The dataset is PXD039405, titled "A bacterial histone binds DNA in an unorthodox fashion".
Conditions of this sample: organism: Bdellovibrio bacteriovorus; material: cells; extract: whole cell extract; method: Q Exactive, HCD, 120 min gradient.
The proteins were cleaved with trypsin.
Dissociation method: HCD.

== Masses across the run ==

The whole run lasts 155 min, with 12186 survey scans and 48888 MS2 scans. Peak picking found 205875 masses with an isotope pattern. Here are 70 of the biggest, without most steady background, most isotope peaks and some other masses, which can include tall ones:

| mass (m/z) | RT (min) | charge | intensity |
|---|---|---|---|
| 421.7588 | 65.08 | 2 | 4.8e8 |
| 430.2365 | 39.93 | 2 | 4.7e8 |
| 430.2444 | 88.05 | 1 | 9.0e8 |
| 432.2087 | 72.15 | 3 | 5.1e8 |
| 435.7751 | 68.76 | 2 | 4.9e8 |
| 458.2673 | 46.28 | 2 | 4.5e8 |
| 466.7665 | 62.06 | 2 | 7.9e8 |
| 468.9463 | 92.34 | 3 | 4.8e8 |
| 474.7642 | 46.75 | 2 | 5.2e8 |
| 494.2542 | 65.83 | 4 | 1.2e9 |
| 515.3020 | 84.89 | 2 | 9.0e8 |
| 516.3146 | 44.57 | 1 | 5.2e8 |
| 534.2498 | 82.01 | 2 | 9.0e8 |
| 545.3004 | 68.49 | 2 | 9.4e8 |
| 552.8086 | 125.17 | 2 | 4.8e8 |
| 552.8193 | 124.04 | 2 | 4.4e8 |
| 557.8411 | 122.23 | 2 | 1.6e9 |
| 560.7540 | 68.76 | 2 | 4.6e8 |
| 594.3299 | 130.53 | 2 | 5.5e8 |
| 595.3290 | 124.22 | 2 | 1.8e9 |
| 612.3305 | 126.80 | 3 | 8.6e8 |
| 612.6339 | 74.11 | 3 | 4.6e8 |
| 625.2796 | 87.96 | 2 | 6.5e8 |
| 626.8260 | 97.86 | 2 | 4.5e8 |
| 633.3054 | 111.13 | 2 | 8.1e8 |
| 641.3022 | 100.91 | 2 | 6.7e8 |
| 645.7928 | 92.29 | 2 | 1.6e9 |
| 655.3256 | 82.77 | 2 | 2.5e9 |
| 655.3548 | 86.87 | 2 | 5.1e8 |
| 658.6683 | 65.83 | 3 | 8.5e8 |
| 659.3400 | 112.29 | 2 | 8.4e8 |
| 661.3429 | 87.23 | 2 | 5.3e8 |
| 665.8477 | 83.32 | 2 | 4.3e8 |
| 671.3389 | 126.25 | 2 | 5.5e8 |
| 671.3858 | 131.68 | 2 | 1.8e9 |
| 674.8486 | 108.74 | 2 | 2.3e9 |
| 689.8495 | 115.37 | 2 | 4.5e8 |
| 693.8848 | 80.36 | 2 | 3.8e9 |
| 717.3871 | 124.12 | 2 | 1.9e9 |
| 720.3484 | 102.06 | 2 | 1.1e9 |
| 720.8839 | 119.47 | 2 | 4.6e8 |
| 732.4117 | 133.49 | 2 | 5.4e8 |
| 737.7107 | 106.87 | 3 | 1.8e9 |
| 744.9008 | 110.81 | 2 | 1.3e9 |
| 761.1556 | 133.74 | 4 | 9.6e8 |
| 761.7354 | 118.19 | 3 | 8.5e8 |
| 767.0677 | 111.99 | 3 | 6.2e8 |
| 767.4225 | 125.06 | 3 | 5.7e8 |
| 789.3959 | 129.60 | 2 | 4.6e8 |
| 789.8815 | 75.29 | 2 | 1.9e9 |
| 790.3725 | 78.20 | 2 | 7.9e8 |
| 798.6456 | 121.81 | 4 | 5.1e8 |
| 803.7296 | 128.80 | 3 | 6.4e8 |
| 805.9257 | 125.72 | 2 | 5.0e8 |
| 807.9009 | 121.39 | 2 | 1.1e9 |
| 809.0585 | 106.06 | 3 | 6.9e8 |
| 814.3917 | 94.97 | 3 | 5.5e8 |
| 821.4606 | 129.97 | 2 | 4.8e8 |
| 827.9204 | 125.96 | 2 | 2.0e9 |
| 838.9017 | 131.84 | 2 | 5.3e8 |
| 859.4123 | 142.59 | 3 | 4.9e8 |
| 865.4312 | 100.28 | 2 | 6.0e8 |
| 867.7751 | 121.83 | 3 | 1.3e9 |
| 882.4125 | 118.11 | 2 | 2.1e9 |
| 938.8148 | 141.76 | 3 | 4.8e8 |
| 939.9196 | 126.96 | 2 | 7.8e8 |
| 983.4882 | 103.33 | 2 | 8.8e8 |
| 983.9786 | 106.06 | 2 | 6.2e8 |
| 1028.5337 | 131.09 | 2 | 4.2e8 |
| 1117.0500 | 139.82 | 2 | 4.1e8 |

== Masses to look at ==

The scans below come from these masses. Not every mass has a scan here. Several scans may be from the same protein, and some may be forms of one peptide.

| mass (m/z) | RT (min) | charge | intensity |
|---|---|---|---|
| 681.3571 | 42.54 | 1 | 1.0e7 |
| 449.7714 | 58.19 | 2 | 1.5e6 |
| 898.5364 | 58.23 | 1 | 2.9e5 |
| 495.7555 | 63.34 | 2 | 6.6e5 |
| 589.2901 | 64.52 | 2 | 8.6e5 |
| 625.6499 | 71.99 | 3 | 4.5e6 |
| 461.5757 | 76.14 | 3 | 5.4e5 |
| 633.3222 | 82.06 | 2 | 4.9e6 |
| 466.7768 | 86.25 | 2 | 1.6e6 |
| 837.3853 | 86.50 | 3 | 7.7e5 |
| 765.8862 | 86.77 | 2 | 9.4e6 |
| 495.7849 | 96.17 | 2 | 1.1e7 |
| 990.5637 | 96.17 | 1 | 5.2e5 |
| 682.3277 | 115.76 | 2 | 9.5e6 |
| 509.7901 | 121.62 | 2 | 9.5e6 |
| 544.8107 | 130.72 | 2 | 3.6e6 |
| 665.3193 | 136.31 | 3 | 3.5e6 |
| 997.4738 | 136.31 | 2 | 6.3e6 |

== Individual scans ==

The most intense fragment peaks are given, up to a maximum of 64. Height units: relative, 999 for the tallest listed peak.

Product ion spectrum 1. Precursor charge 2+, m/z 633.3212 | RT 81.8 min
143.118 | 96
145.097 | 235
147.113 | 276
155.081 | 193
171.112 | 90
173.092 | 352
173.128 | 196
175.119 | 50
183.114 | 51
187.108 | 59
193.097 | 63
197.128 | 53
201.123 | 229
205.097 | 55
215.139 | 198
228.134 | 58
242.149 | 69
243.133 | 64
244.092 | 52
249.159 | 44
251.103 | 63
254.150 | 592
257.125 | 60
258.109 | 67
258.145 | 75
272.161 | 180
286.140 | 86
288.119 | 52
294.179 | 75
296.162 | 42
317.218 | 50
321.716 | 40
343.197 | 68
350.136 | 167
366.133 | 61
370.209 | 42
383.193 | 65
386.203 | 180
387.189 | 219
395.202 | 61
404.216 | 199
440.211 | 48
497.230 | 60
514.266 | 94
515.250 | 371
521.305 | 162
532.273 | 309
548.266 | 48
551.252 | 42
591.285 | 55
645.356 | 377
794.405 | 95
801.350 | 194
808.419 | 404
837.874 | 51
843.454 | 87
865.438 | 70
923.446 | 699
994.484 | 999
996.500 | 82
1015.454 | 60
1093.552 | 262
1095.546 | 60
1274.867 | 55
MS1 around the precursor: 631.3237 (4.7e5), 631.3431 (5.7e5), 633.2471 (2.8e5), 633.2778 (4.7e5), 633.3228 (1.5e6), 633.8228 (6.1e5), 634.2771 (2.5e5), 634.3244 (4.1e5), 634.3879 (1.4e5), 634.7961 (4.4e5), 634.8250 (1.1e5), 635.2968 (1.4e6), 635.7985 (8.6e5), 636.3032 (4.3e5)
Assignments: y1+ 147.113, y3+ 404.216, y4+ 532.273, y5+ 645.356, y6+ 808.419, y7+ 923.446, y8+ 994.484, y9+ 1093.552, b2+ 173.092, b3+ 272.161, b4+ 343.197, y2-H2O+ 258.145, y3-H2O+ 386.203, y3-NH3+ 387.189, y4-H2O+ 514.266, y4-NH3+ 515.250, b2-H2O+ 155.081, b3-H2O+ 254.150, b5-H2O+ 440.211, a2+ 145.097, int(VA-CO) 143.118, int(VA) 171.112, int(TV-CO) 173.128, int(TV-H2O) 183.114, int(TV) 201.123, int(IQ) 242.149, int(QQ) 257.125, int(QE) 258.109, int(VAD) 286.140, int(ADY) 350.136, int(IQQ) 370.209
Suggested sequence: ATVADYIQQEK 99%
Source protein: NmrA-like domain-containing protein (Bd2669, Q6MJU9)

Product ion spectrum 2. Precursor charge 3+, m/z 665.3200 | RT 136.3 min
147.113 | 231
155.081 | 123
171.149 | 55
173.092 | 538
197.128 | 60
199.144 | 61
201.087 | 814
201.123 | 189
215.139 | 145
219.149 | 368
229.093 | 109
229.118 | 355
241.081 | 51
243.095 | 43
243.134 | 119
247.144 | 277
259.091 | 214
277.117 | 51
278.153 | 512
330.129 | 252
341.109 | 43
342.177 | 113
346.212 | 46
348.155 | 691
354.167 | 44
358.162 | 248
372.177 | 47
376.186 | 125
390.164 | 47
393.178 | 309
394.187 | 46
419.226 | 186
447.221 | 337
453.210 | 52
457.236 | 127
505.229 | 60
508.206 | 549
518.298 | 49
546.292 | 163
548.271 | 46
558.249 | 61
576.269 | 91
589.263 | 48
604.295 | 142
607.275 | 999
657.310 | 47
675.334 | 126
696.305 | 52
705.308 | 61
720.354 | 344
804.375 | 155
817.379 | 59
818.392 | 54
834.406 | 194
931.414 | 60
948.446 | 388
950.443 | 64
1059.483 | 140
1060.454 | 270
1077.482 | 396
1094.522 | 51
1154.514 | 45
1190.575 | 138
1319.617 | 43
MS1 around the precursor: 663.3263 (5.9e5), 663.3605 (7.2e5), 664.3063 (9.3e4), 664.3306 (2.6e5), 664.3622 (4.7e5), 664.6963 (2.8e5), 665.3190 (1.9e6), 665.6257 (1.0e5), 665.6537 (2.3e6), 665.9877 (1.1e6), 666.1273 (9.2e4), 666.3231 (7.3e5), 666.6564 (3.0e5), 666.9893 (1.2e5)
Assignments: y1+ 147.113, y2+ 278.153, y3+ 393.178, y4+ 508.206, y5+ 607.275, y6+ 720.354, y7+ 834.406, y8+ 948.446, y9+ 1077.482, y10+ 1190.575, y11+ 1319.617, b2+ 201.087, b3+ 348.155, b4+ 447.221, b5+ 546.292, b6+ 675.334, b7+ 804.375, y5-H2O+ 589.263, y7-NH3+ 817.379, y8-NH3+ 931.414, y9-H2O+ 1059.483, y9-NH3+ 1060.454, a2+ 173.092, a4+ 419.226, a5+ 518.298, int(VV-CO) 171.149, int(VV) 199.144, int(VE-CO) 201.123, int(EI-CO) 215.139, int(FV-CO) 219.149, int(NN) 229.093, int(VE) 229.118, int(EE-H2O) 241.081, int(EI) 243.134, int(FV) 247.144, int(EE) 259.091, int(EF) 277.117, int(VDD) 330.129, int(NNL) 342.177, int(FVV) 346.212, int(EEI-H2O) 354.167, int(VEE) 358.162, int(EEI) 372.177, int(EFV) 376.186
Suggested sequence: AEFVVEEIENNLVDDMK 99%
Source protein: Uncharacterized protein (Bd2391, Q6MKJ7)

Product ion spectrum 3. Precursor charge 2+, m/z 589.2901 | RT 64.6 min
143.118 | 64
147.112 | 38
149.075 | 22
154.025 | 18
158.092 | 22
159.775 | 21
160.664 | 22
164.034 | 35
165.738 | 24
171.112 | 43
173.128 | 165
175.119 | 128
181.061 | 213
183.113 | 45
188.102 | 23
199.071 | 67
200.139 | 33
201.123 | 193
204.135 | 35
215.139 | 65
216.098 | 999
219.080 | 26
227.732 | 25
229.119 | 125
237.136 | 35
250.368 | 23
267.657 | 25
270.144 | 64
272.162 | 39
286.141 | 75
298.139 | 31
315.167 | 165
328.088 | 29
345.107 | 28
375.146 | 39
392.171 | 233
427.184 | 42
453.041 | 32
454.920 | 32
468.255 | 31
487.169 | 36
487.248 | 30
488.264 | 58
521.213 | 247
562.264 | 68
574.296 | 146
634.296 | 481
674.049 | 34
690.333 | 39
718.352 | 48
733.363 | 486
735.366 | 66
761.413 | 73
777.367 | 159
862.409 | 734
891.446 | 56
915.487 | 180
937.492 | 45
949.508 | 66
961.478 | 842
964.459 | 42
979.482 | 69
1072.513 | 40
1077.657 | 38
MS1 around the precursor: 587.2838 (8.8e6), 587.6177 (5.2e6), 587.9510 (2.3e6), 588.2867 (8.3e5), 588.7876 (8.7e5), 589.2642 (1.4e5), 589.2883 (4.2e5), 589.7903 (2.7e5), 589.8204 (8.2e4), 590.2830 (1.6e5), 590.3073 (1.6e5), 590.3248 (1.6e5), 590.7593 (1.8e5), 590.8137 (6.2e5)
Assignments: y1+ 175.119, y3+ 392.171, y4+ 521.213, y5+ 634.296, y6+ 733.363, y7+ 862.409, y8+ 961.478, b2+ 216.098, b3+ 315.167, y1-NH3+ 158.092, y3-NH3+ 375.146, y9-NH3+ 1072.513, b2-NH3+ 199.071, b3-NH3+ 298.139, b4-NH3+ 427.184, a2+ 188.102, int(VE-CO) 201.123, int(VE) 229.119
Suggested sequence: SQVEVLEGC[Carbamidomethyl]R as its M+1 isotope 99%
Source protein: NmrA-like domain-containing protein (Bd2669, Q6MJU9)

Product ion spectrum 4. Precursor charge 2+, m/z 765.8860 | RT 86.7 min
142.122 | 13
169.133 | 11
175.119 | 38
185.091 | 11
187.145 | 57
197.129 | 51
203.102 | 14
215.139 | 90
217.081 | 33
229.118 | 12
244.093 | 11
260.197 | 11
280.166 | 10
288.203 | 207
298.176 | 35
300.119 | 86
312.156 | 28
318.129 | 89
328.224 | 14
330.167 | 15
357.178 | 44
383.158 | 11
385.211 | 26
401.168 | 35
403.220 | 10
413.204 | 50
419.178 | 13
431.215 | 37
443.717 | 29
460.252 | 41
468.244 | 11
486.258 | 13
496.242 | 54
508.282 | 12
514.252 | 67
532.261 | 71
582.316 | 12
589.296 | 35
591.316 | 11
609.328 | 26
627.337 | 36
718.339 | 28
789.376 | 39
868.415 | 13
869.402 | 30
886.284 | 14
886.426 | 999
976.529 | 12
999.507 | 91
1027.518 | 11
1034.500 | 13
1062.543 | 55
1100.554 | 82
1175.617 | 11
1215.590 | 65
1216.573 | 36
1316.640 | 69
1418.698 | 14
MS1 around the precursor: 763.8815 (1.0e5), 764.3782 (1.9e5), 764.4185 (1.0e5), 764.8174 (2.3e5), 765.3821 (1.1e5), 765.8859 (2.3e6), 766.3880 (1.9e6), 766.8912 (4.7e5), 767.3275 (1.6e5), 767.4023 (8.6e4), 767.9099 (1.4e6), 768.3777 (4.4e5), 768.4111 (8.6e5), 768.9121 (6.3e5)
Assignments: y1+ 175.119, y2+ 288.203, y4+ 460.252, y5+ 589.296, y6+ 718.339, y7+ 789.376, y8+ 886.426, y8++ 443.717, y9+ 999.507, y10+ 1100.554, y11+ 1215.590, y12+ 1316.640, b2+ 215.139, b4+ 431.215, b5+ 532.261, y8-H2O+ 868.415, y8-NH3+ 869.402, b2-H2O+ 197.129, b3-H2O+ 298.176, b4-H2O+ 413.204, b5-H2O+ 514.252, b6-H2O+ 627.337, a2+ 187.145, a4+ 403.220, int(TT-H2O) 185.091, int(TT) 203.102, int(TD) 217.081, int(DL) 229.118, int(TTD-H2O) 300.119, int(DTL-H2O) 312.156, int(TTD) 318.129, int(DTL) 330.167, int(TTDT) 419.178
Suggested sequence: LTTDTLPAEEGDLR 99%
Source protein: Uncharacterized protein (Bd2391, Q6MKJ7)

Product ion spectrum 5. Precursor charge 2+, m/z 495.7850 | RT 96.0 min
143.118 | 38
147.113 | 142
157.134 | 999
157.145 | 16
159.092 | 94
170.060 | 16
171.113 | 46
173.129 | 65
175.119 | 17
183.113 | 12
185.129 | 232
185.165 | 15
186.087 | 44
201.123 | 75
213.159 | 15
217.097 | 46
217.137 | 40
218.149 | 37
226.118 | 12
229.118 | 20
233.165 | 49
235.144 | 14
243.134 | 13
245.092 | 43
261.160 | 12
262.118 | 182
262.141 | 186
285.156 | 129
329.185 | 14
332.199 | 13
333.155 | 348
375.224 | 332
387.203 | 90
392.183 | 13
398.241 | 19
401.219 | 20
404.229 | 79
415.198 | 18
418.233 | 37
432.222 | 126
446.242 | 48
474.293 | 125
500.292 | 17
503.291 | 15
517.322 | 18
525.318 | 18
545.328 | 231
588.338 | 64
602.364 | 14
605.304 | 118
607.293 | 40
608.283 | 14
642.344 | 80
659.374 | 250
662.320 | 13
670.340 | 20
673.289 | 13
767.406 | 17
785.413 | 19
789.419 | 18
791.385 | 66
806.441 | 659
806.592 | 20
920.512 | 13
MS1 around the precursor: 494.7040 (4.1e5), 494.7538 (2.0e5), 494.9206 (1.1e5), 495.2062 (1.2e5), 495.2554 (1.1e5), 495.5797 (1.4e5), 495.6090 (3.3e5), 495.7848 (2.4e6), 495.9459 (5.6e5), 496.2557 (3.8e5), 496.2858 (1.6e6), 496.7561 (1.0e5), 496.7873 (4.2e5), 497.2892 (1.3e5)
Assignments: y1+ 147.113, y2+ 262.141, y3+ 375.224, y4+ 474.293, y5+ 545.328, y6+ 659.374, y7+ 806.441, b2+ 185.129, b3+ 332.199, b4+ 446.242, y6-NH3+ 642.344, y7-NH3+ 789.419, a2+ 157.134, int(AV-CO) 143.118, int(AV) 171.113, int(VL-CO) 185.165, int(NA) 186.087, int(LD-CO) 201.123, int(VL) 213.159, int(LD) 229.118, int(IF-CO) 233.165, int(IF) 261.160, int(FN) 262.118, int(NAV) 285.156, int(FNA) 333.155, int(NAVL) 398.241, int(FNAV) 432.222
Suggested sequence: AIFNAVLDK 99%
Source protein: Uncharacterized protein (Bd2391, Q6MKJ7)

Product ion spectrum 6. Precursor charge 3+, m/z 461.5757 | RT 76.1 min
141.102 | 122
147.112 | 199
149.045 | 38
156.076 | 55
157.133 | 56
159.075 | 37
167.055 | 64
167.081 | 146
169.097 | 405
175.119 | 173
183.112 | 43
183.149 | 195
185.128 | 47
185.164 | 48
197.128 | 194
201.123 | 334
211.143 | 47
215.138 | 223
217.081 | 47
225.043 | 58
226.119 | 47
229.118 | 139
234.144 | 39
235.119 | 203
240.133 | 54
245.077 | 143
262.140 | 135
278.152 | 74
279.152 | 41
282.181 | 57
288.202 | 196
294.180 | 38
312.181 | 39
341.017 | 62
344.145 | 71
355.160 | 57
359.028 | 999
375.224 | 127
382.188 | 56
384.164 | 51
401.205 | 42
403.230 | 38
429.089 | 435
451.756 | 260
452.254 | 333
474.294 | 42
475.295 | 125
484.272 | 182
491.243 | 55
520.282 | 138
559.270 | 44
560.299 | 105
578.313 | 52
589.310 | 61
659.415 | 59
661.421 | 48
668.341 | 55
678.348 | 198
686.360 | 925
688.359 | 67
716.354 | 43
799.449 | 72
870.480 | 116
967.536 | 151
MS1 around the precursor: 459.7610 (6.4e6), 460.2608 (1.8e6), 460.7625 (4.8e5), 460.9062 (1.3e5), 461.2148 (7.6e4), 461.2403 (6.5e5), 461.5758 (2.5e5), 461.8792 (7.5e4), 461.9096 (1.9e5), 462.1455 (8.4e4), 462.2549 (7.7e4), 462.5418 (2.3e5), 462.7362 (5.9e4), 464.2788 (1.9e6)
Assignments: y1+ 147.112, y2+ 234.144, y4+ 452.254, y5+ 589.310, y6+ 686.360, y7+ 799.449, y8+ 870.480, y9+ 967.536, y9++ 484.272, b2+ 229.118, b3+ 344.145, y6-H2O+ 668.341, b7-H2O+ 678.348, a2+ 201.123, int(APA) 240.133, int(PAI) 282.181, int(DAPA) 355.160, int(PHF) 382.188
Suggested sequence: VEDAPAIPHFASK as its M+1 isotope 99%
Source protein: NmrA-like domain-containing protein (Bd2669, Q6MJU9)

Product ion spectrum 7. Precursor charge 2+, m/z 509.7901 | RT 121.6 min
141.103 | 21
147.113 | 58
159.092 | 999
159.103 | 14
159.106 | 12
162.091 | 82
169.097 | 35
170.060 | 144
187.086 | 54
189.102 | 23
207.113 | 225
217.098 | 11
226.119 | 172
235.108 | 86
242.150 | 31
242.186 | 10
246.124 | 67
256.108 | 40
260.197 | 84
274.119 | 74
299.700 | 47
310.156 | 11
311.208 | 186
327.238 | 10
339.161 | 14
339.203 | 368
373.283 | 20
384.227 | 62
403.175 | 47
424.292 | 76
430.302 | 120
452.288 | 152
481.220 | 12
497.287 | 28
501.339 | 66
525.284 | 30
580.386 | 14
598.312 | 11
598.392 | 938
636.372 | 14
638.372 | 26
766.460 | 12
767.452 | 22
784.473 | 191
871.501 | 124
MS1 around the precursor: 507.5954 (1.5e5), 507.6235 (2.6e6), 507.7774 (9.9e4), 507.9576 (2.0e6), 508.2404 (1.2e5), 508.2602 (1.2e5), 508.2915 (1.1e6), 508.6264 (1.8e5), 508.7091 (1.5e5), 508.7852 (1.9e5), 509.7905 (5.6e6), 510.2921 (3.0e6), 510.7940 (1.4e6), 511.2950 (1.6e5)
Assignments: y1+ 147.113, y2+ 260.197, y3+ 373.283, y4+ 430.302, y5+ 501.339, y6+ 598.392, y6++ 299.700, y7+ 784.473, y8+ 871.501, b2+ 235.108, y2-H2O+ 242.186, y7-NH3+ 767.452, y7-NH3++ 384.227, b2-H2O+ 217.098, b3-H2O+ 403.175, a2+ 207.113, int(PA-CO) 141.103, int(PA) 169.097, int(PAG) 226.119, int(AGL) 242.150, int(SW-CO) 246.124, int(SW-H2O) 256.108, int(SW) 274.119, int(PAGL) 339.203, int(PAGLI) 452.288, immonium W 159.092
Suggested sequence: FSWPAGLIK 99%
Source protein: Uncharacterized protein (Bd2391, Q6MKJ7)

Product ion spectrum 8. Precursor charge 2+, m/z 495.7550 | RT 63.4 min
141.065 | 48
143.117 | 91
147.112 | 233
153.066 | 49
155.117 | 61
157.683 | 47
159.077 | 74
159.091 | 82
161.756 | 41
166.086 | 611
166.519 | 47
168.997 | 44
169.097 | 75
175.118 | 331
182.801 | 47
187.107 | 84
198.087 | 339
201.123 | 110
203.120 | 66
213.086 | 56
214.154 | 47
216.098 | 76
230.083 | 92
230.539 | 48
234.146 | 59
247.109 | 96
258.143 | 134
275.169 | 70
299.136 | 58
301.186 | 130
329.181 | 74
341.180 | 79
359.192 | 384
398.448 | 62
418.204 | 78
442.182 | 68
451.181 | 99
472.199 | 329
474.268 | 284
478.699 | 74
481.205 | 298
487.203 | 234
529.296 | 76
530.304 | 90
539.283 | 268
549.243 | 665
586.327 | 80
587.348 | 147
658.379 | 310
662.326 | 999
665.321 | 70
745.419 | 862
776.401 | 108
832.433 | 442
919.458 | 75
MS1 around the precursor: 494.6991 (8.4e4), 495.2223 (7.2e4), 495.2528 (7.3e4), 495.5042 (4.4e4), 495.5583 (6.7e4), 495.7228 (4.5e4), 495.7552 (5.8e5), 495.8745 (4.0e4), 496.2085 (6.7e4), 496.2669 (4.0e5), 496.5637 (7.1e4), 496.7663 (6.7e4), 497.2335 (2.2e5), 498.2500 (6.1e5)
Assignments: y1+ 175.118, y3+ 418.204, y4+ 549.243, y5+ 662.326, y7+ 832.433, y8+ 919.458, b2+ 159.077, b3+ 216.098, b4+ 329.181, b2-H2O+ 141.065, b3-H2O+ 198.087, a4+ 301.186, int(SGL) 258.143
Suggested sequence: ASGLLMNER 99%
Source protein: Aspartate 1-decarboxylase (panD, Q6MHH9)

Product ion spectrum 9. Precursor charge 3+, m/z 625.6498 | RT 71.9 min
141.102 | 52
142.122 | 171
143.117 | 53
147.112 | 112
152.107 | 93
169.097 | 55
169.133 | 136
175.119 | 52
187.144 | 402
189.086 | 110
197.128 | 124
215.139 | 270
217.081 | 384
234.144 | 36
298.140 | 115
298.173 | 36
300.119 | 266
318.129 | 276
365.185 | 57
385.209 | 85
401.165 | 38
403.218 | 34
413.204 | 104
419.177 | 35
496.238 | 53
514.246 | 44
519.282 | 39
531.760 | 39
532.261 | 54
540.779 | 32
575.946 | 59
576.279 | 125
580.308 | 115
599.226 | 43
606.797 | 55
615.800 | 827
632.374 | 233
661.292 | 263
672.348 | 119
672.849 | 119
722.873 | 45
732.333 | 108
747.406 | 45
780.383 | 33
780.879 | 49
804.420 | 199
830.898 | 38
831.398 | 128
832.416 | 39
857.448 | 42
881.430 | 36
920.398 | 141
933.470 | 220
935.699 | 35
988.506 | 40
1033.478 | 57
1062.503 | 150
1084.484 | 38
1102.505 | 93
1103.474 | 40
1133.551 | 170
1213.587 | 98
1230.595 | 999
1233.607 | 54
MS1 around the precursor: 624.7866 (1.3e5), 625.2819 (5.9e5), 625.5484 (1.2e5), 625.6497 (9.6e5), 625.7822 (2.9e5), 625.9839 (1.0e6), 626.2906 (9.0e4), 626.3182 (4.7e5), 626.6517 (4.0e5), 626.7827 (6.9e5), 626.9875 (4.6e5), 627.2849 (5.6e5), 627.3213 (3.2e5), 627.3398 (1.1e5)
Relative to scan 4, the neutral mass is about 344.17 Da heavier. Recurring here: scan 4's b2+ and b5+. Moved by the same mass: scan 4's y1+ to 519.282 (y4+ here), y2+ to 632.374 (y5+ here), y4+ to 804.420 (y7+ here), y5+ to 933.470 (y8+ here), y6+ to 1062.503 (y9+ here).
Assignments: y1+ 147.112, y4+ 519.282, y5+ 632.374, y6+ 747.406, y7+ 804.420, y8+ 933.470, y9+ 1062.503, y9++ 531.760, y10+ 1133.551, y11+ 1230.595, y11++ 615.800, y12++ 672.348, y13++ 722.873, y14++ 780.383, y15++ 830.898, y16++ 881.430, b2+ 215.139, b5+ 532.261, y11-NH3+ 1213.587, y11-H2O++ 606.797, b2-H2O+ 197.128, b3-H2O+ 298.173, b4-H2O+ 413.204, b5-H2O+ 514.246, a2+ 187.144, int(PA-CO) 141.102, int(PA) 169.097, int(TD-CO) 189.086, int(TD) 217.081, int(PAE) 298.140, int(TTD-H2O) 300.119, int(TTD) 318.129, int(TTDT) 419.177, y12++ 13C 672.849, y14++ 13C 780.879
Suggested sequence: LTTDTLPAEEGDLRSEK 99%
Source protein: Uncharacterized protein (Bd2391, Q6MKJ7)

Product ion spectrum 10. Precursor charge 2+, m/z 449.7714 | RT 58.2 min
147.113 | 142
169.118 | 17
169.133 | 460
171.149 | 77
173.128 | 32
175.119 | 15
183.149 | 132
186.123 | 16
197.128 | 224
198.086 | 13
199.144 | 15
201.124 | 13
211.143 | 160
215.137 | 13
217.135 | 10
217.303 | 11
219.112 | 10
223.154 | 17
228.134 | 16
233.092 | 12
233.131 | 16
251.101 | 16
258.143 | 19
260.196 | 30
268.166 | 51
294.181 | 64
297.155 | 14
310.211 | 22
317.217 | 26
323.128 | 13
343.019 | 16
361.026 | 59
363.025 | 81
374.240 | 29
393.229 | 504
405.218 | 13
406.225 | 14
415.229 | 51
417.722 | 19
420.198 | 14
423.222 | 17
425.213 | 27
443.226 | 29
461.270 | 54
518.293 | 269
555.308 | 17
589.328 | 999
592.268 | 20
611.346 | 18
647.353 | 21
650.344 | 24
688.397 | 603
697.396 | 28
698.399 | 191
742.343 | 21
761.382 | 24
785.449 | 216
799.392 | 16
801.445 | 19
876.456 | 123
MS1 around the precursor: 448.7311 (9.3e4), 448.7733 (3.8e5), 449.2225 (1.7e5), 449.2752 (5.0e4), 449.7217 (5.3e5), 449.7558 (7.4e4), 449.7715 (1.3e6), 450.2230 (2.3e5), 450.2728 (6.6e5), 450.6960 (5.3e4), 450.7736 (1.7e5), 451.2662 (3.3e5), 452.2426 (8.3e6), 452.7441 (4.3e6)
Assignments: y1+ 147.113, y2+ 260.196, y3+ 317.217, y4+ 374.240, y5+ 461.270, y6+ 518.293, y7+ 589.328, y8+ 688.397, y9+ 785.449, y9++ 393.229, b2+ 211.143, b3+ 310.211, a2+ 183.149, int(PV-CO) 169.133, int(PV) 197.128, int(VAG) 228.134, int(PVA) 268.166
Suggested sequence: LPVAGSGGLK 99%
Source protein: Ribosomal RNA large subunit methyltransferase K/L-like methyltransferase domain-containing protein (Bd2362, Q6MKM6)

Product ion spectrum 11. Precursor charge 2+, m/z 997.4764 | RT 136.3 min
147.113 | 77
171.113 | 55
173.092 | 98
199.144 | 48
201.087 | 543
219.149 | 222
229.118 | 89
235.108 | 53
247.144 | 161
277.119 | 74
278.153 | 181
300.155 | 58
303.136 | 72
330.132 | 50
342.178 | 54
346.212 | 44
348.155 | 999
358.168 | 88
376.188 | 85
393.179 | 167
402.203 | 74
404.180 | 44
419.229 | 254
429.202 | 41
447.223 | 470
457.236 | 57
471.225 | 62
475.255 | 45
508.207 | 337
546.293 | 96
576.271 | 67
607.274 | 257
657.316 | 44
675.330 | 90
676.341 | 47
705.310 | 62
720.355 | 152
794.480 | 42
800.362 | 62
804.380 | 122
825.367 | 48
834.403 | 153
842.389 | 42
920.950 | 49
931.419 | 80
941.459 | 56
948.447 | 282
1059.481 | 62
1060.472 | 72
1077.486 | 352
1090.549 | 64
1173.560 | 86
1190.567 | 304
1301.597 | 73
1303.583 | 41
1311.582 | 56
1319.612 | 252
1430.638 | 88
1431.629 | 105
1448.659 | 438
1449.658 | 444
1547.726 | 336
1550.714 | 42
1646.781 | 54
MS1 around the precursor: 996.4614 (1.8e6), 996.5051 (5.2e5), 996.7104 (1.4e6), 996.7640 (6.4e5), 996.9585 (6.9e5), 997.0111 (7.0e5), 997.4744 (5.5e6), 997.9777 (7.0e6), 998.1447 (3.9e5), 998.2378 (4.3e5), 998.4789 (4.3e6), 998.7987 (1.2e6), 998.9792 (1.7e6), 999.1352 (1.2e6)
The same neutral mass as scan 2, in a different charge state and at about the same time. Recurring here: scan 2's y4+, y5+, y6+, y7+, y8+, y9+, y10+ and y11+.
Assignments: y1+ 147.113, y2+ 278.153, y3+ 393.179, y4+ 508.207, y5+ 607.274, y6+ 720.355, y7+ 834.403, y8+ 948.447, y9+ 1077.486, y10+ 1190.567, y11+ 1319.612, y12+ 1448.659, y13+ 1547.726, y14+ 1646.781, b2+ 201.087, b3+ 348.155, b4+ 447.223, b5+ 546.293, b6+ 675.330, b7+ 804.380, y8-NH3+ 931.419, y9-H2O+ 1059.481, y11-H2O+ 1301.597, y12-H2O+ 1430.638, y12-NH3+ 1431.629, b6-H2O+ 657.316, a2+ 173.092, a4+ 419.229, int(VV) 199.144, int(FV-CO) 219.149, int(VE) 229.118, int(FV) 247.144, int(EF) 277.119, int(NNL) 342.178, int(FVV) 346.212, int(EFV) 376.188, int(EFVV) 475.255, y12+ 13C 1449.658
Suggested sequence: AEFVVEEIENNLVDDMK 99%
Source protein: Uncharacterized protein (Bd2391, Q6MKJ7)

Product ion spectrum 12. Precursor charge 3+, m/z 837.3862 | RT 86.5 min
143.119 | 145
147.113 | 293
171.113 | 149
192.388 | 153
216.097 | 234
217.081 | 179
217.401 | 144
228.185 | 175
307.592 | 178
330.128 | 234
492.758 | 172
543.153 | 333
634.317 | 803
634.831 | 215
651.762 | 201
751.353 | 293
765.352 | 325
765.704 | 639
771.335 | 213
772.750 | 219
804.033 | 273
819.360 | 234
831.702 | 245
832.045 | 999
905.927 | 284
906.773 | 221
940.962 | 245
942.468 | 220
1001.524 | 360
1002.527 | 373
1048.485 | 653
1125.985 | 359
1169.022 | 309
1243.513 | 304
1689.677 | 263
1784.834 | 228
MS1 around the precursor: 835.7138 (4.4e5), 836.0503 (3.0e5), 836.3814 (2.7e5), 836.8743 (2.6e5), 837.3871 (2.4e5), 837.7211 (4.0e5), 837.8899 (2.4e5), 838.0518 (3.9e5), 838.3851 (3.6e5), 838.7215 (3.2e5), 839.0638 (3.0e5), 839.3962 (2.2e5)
Assignments: none made
Suggested sequence: unknown

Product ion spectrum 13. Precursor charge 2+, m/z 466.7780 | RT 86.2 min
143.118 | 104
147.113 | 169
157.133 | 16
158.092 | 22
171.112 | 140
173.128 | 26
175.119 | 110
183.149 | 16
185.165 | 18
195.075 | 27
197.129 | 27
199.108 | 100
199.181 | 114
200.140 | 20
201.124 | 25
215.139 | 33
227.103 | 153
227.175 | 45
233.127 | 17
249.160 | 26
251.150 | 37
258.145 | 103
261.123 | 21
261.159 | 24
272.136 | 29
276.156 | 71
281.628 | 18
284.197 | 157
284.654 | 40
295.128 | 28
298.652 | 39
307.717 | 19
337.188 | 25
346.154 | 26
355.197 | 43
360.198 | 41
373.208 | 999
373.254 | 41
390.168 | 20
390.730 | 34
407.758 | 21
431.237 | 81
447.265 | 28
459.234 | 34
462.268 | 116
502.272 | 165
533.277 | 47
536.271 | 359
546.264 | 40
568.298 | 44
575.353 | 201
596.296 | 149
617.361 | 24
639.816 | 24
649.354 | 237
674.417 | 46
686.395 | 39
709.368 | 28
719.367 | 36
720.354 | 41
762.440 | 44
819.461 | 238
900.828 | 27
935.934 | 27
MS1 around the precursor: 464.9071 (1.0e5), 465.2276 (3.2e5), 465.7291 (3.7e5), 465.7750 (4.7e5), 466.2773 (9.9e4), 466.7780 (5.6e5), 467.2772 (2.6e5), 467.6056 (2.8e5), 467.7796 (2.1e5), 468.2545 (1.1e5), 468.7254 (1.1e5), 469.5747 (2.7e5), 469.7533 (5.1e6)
Assignments: y1+ 147.113, y2+ 276.156, y3+ 373.208, y4+ 536.271, y5+ 649.354, y6+ 762.440, y7+ 819.461, b2+ 171.112, b3+ 284.197, y2-H2O+ 258.145, y3-H2O+ 355.197, a2+ 143.118, int(PE-CO) 199.108, int(IL-CO) 199.181, int(PE) 227.103, int(IL) 227.175, int(YP-CO) 233.127, int(YP) 261.123, int(YPE) 390.168
Suggested sequence: LGILYPEK 99%
Source protein: Ribosomal RNA large subunit methyltransferase K/L-like methyltransferase domain-containing protein (Bd2362, Q6MKM6)

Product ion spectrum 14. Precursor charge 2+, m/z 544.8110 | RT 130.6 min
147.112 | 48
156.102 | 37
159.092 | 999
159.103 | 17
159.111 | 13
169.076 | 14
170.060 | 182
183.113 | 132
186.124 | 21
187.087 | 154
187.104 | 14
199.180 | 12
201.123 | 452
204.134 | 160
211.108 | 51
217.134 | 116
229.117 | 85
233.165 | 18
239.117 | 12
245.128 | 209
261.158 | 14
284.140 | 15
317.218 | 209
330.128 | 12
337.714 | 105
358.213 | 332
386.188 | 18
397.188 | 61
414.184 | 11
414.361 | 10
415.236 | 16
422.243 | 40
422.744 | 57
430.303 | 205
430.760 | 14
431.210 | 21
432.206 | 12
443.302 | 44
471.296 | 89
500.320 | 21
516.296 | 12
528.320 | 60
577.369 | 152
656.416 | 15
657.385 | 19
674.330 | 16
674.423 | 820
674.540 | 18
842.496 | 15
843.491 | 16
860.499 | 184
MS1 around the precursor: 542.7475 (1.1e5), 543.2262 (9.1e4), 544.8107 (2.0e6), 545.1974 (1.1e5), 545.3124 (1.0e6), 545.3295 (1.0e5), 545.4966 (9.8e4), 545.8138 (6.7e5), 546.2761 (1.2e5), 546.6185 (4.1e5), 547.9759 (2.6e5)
Assignments: y1+ 147.112, y2+ 204.134, y3+ 317.218, y4+ 430.303, y5+ 577.369, y6+ 674.423, y6++ 337.714, y7+ 860.499, b2+ 229.117, y2-H2O+ 186.124, y7-NH3++ 422.243, b2-H2O+ 211.108, b3-H2O+ 397.188, a2+ 201.123, int(PF-CO) 217.134, int(FL-CO) 233.165, int(PF) 245.128, int(FL) 261.158, int(WP) 284.140, int(PFL) 358.213, int(WPF) 431.210, int(PFLL) 471.296, int(PFLLG) 528.320, immonium W 159.092
Suggested sequence: EVWPFLLGK 99%
Source protein: Ribosomal RNA large subunit methyltransferase K/L-like methyltransferase domain-containing protein (Bd2362, Q6MKM6)

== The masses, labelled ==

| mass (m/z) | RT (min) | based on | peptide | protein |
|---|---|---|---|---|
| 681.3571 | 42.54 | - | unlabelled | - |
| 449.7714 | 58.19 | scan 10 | LPVAGSGGLK | Ribosomal RNA large subunit methyltransferase K/L-like methyltransferase domain-containing protein (Q6MKM6) |
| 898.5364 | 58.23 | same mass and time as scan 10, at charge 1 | LPVAGSGGLK | Ribosomal RNA large subunit methyltransferase K/L-like methyltransferase domain-containing protein (Q6MKM6) |
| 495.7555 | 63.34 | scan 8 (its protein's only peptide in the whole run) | ASGLLMNER | panD (rests on one peptide) |
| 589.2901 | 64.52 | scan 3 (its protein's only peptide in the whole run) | SQVEVLEGC[Carbamidomethyl]R as its M+1 isotope | NmrA-like domain-containing protein (Q6MJU9) (rests on one peptide) |
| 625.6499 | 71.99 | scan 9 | LTTDTLPAEEGDLRSEK | Uncharacterized protein (Q6MKJ7) |
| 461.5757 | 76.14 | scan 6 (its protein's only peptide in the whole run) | VEDAPAIPHFASK as its M+1 isotope | NmrA-like domain-containing protein (Q6MJU9) (rests on one peptide) |
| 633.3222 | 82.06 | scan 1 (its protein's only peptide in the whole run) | ATVADYIQQEK | NmrA-like domain-containing protein (Q6MJU9) (rests on one peptide) |
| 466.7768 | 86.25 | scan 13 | LGILYPEK | Ribosomal RNA large subunit methyltransferase K/L-like methyltransferase domain-containing protein (Q6MKM6) |
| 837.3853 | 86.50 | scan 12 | unlabelled | - |
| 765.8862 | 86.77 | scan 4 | LTTDTLPAEEGDLR | Uncharacterized protein (Q6MKJ7) |
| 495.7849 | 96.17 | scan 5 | AIFNAVLDK | Uncharacterized protein (Q6MKJ7) |
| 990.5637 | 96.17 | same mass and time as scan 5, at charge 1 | AIFNAVLDK | Uncharacterized protein (Q6MKJ7) |
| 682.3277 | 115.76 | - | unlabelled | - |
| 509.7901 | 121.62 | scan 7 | FSWPAGLIK | Uncharacterized protein (Q6MKJ7) |
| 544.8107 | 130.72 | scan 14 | EVWPFLLGK | Ribosomal RNA large subunit methyltransferase K/L-like methyltransferase domain-containing protein (Q6MKM6) |
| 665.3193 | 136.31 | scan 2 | AEFVVEEIENNLVDDMK | Uncharacterized protein (Q6MKJ7) |
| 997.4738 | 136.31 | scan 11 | AEFVVEEIENNLVDDMK | Uncharacterized protein (Q6MKJ7) |

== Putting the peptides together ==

- Scans 1, 3 and 6: 3 peptides of NmrA-like domain-containing protein (Bd2669, Q6MJU9). These scans cover residues 24-33, 98-110 and 249-259 of its 284 residues.
- Scans 2, 4, 5, 7, 9 and 11: 5 peptides of Uncharacterized protein (Bd2391, Q6MKJ7). These scans cover residues 85-93, 106-114 and 119-152 of its 592 residues.
- Scans 10, 13 and 14: 3 peptides of Ribosomal RNA large subunit methyltransferase K/L-like methyltransferase domain-containing protein (Bd2362, Q6MKM6). These scans cover residues 22-30, 329-338 and 353-360 of its 393 residues.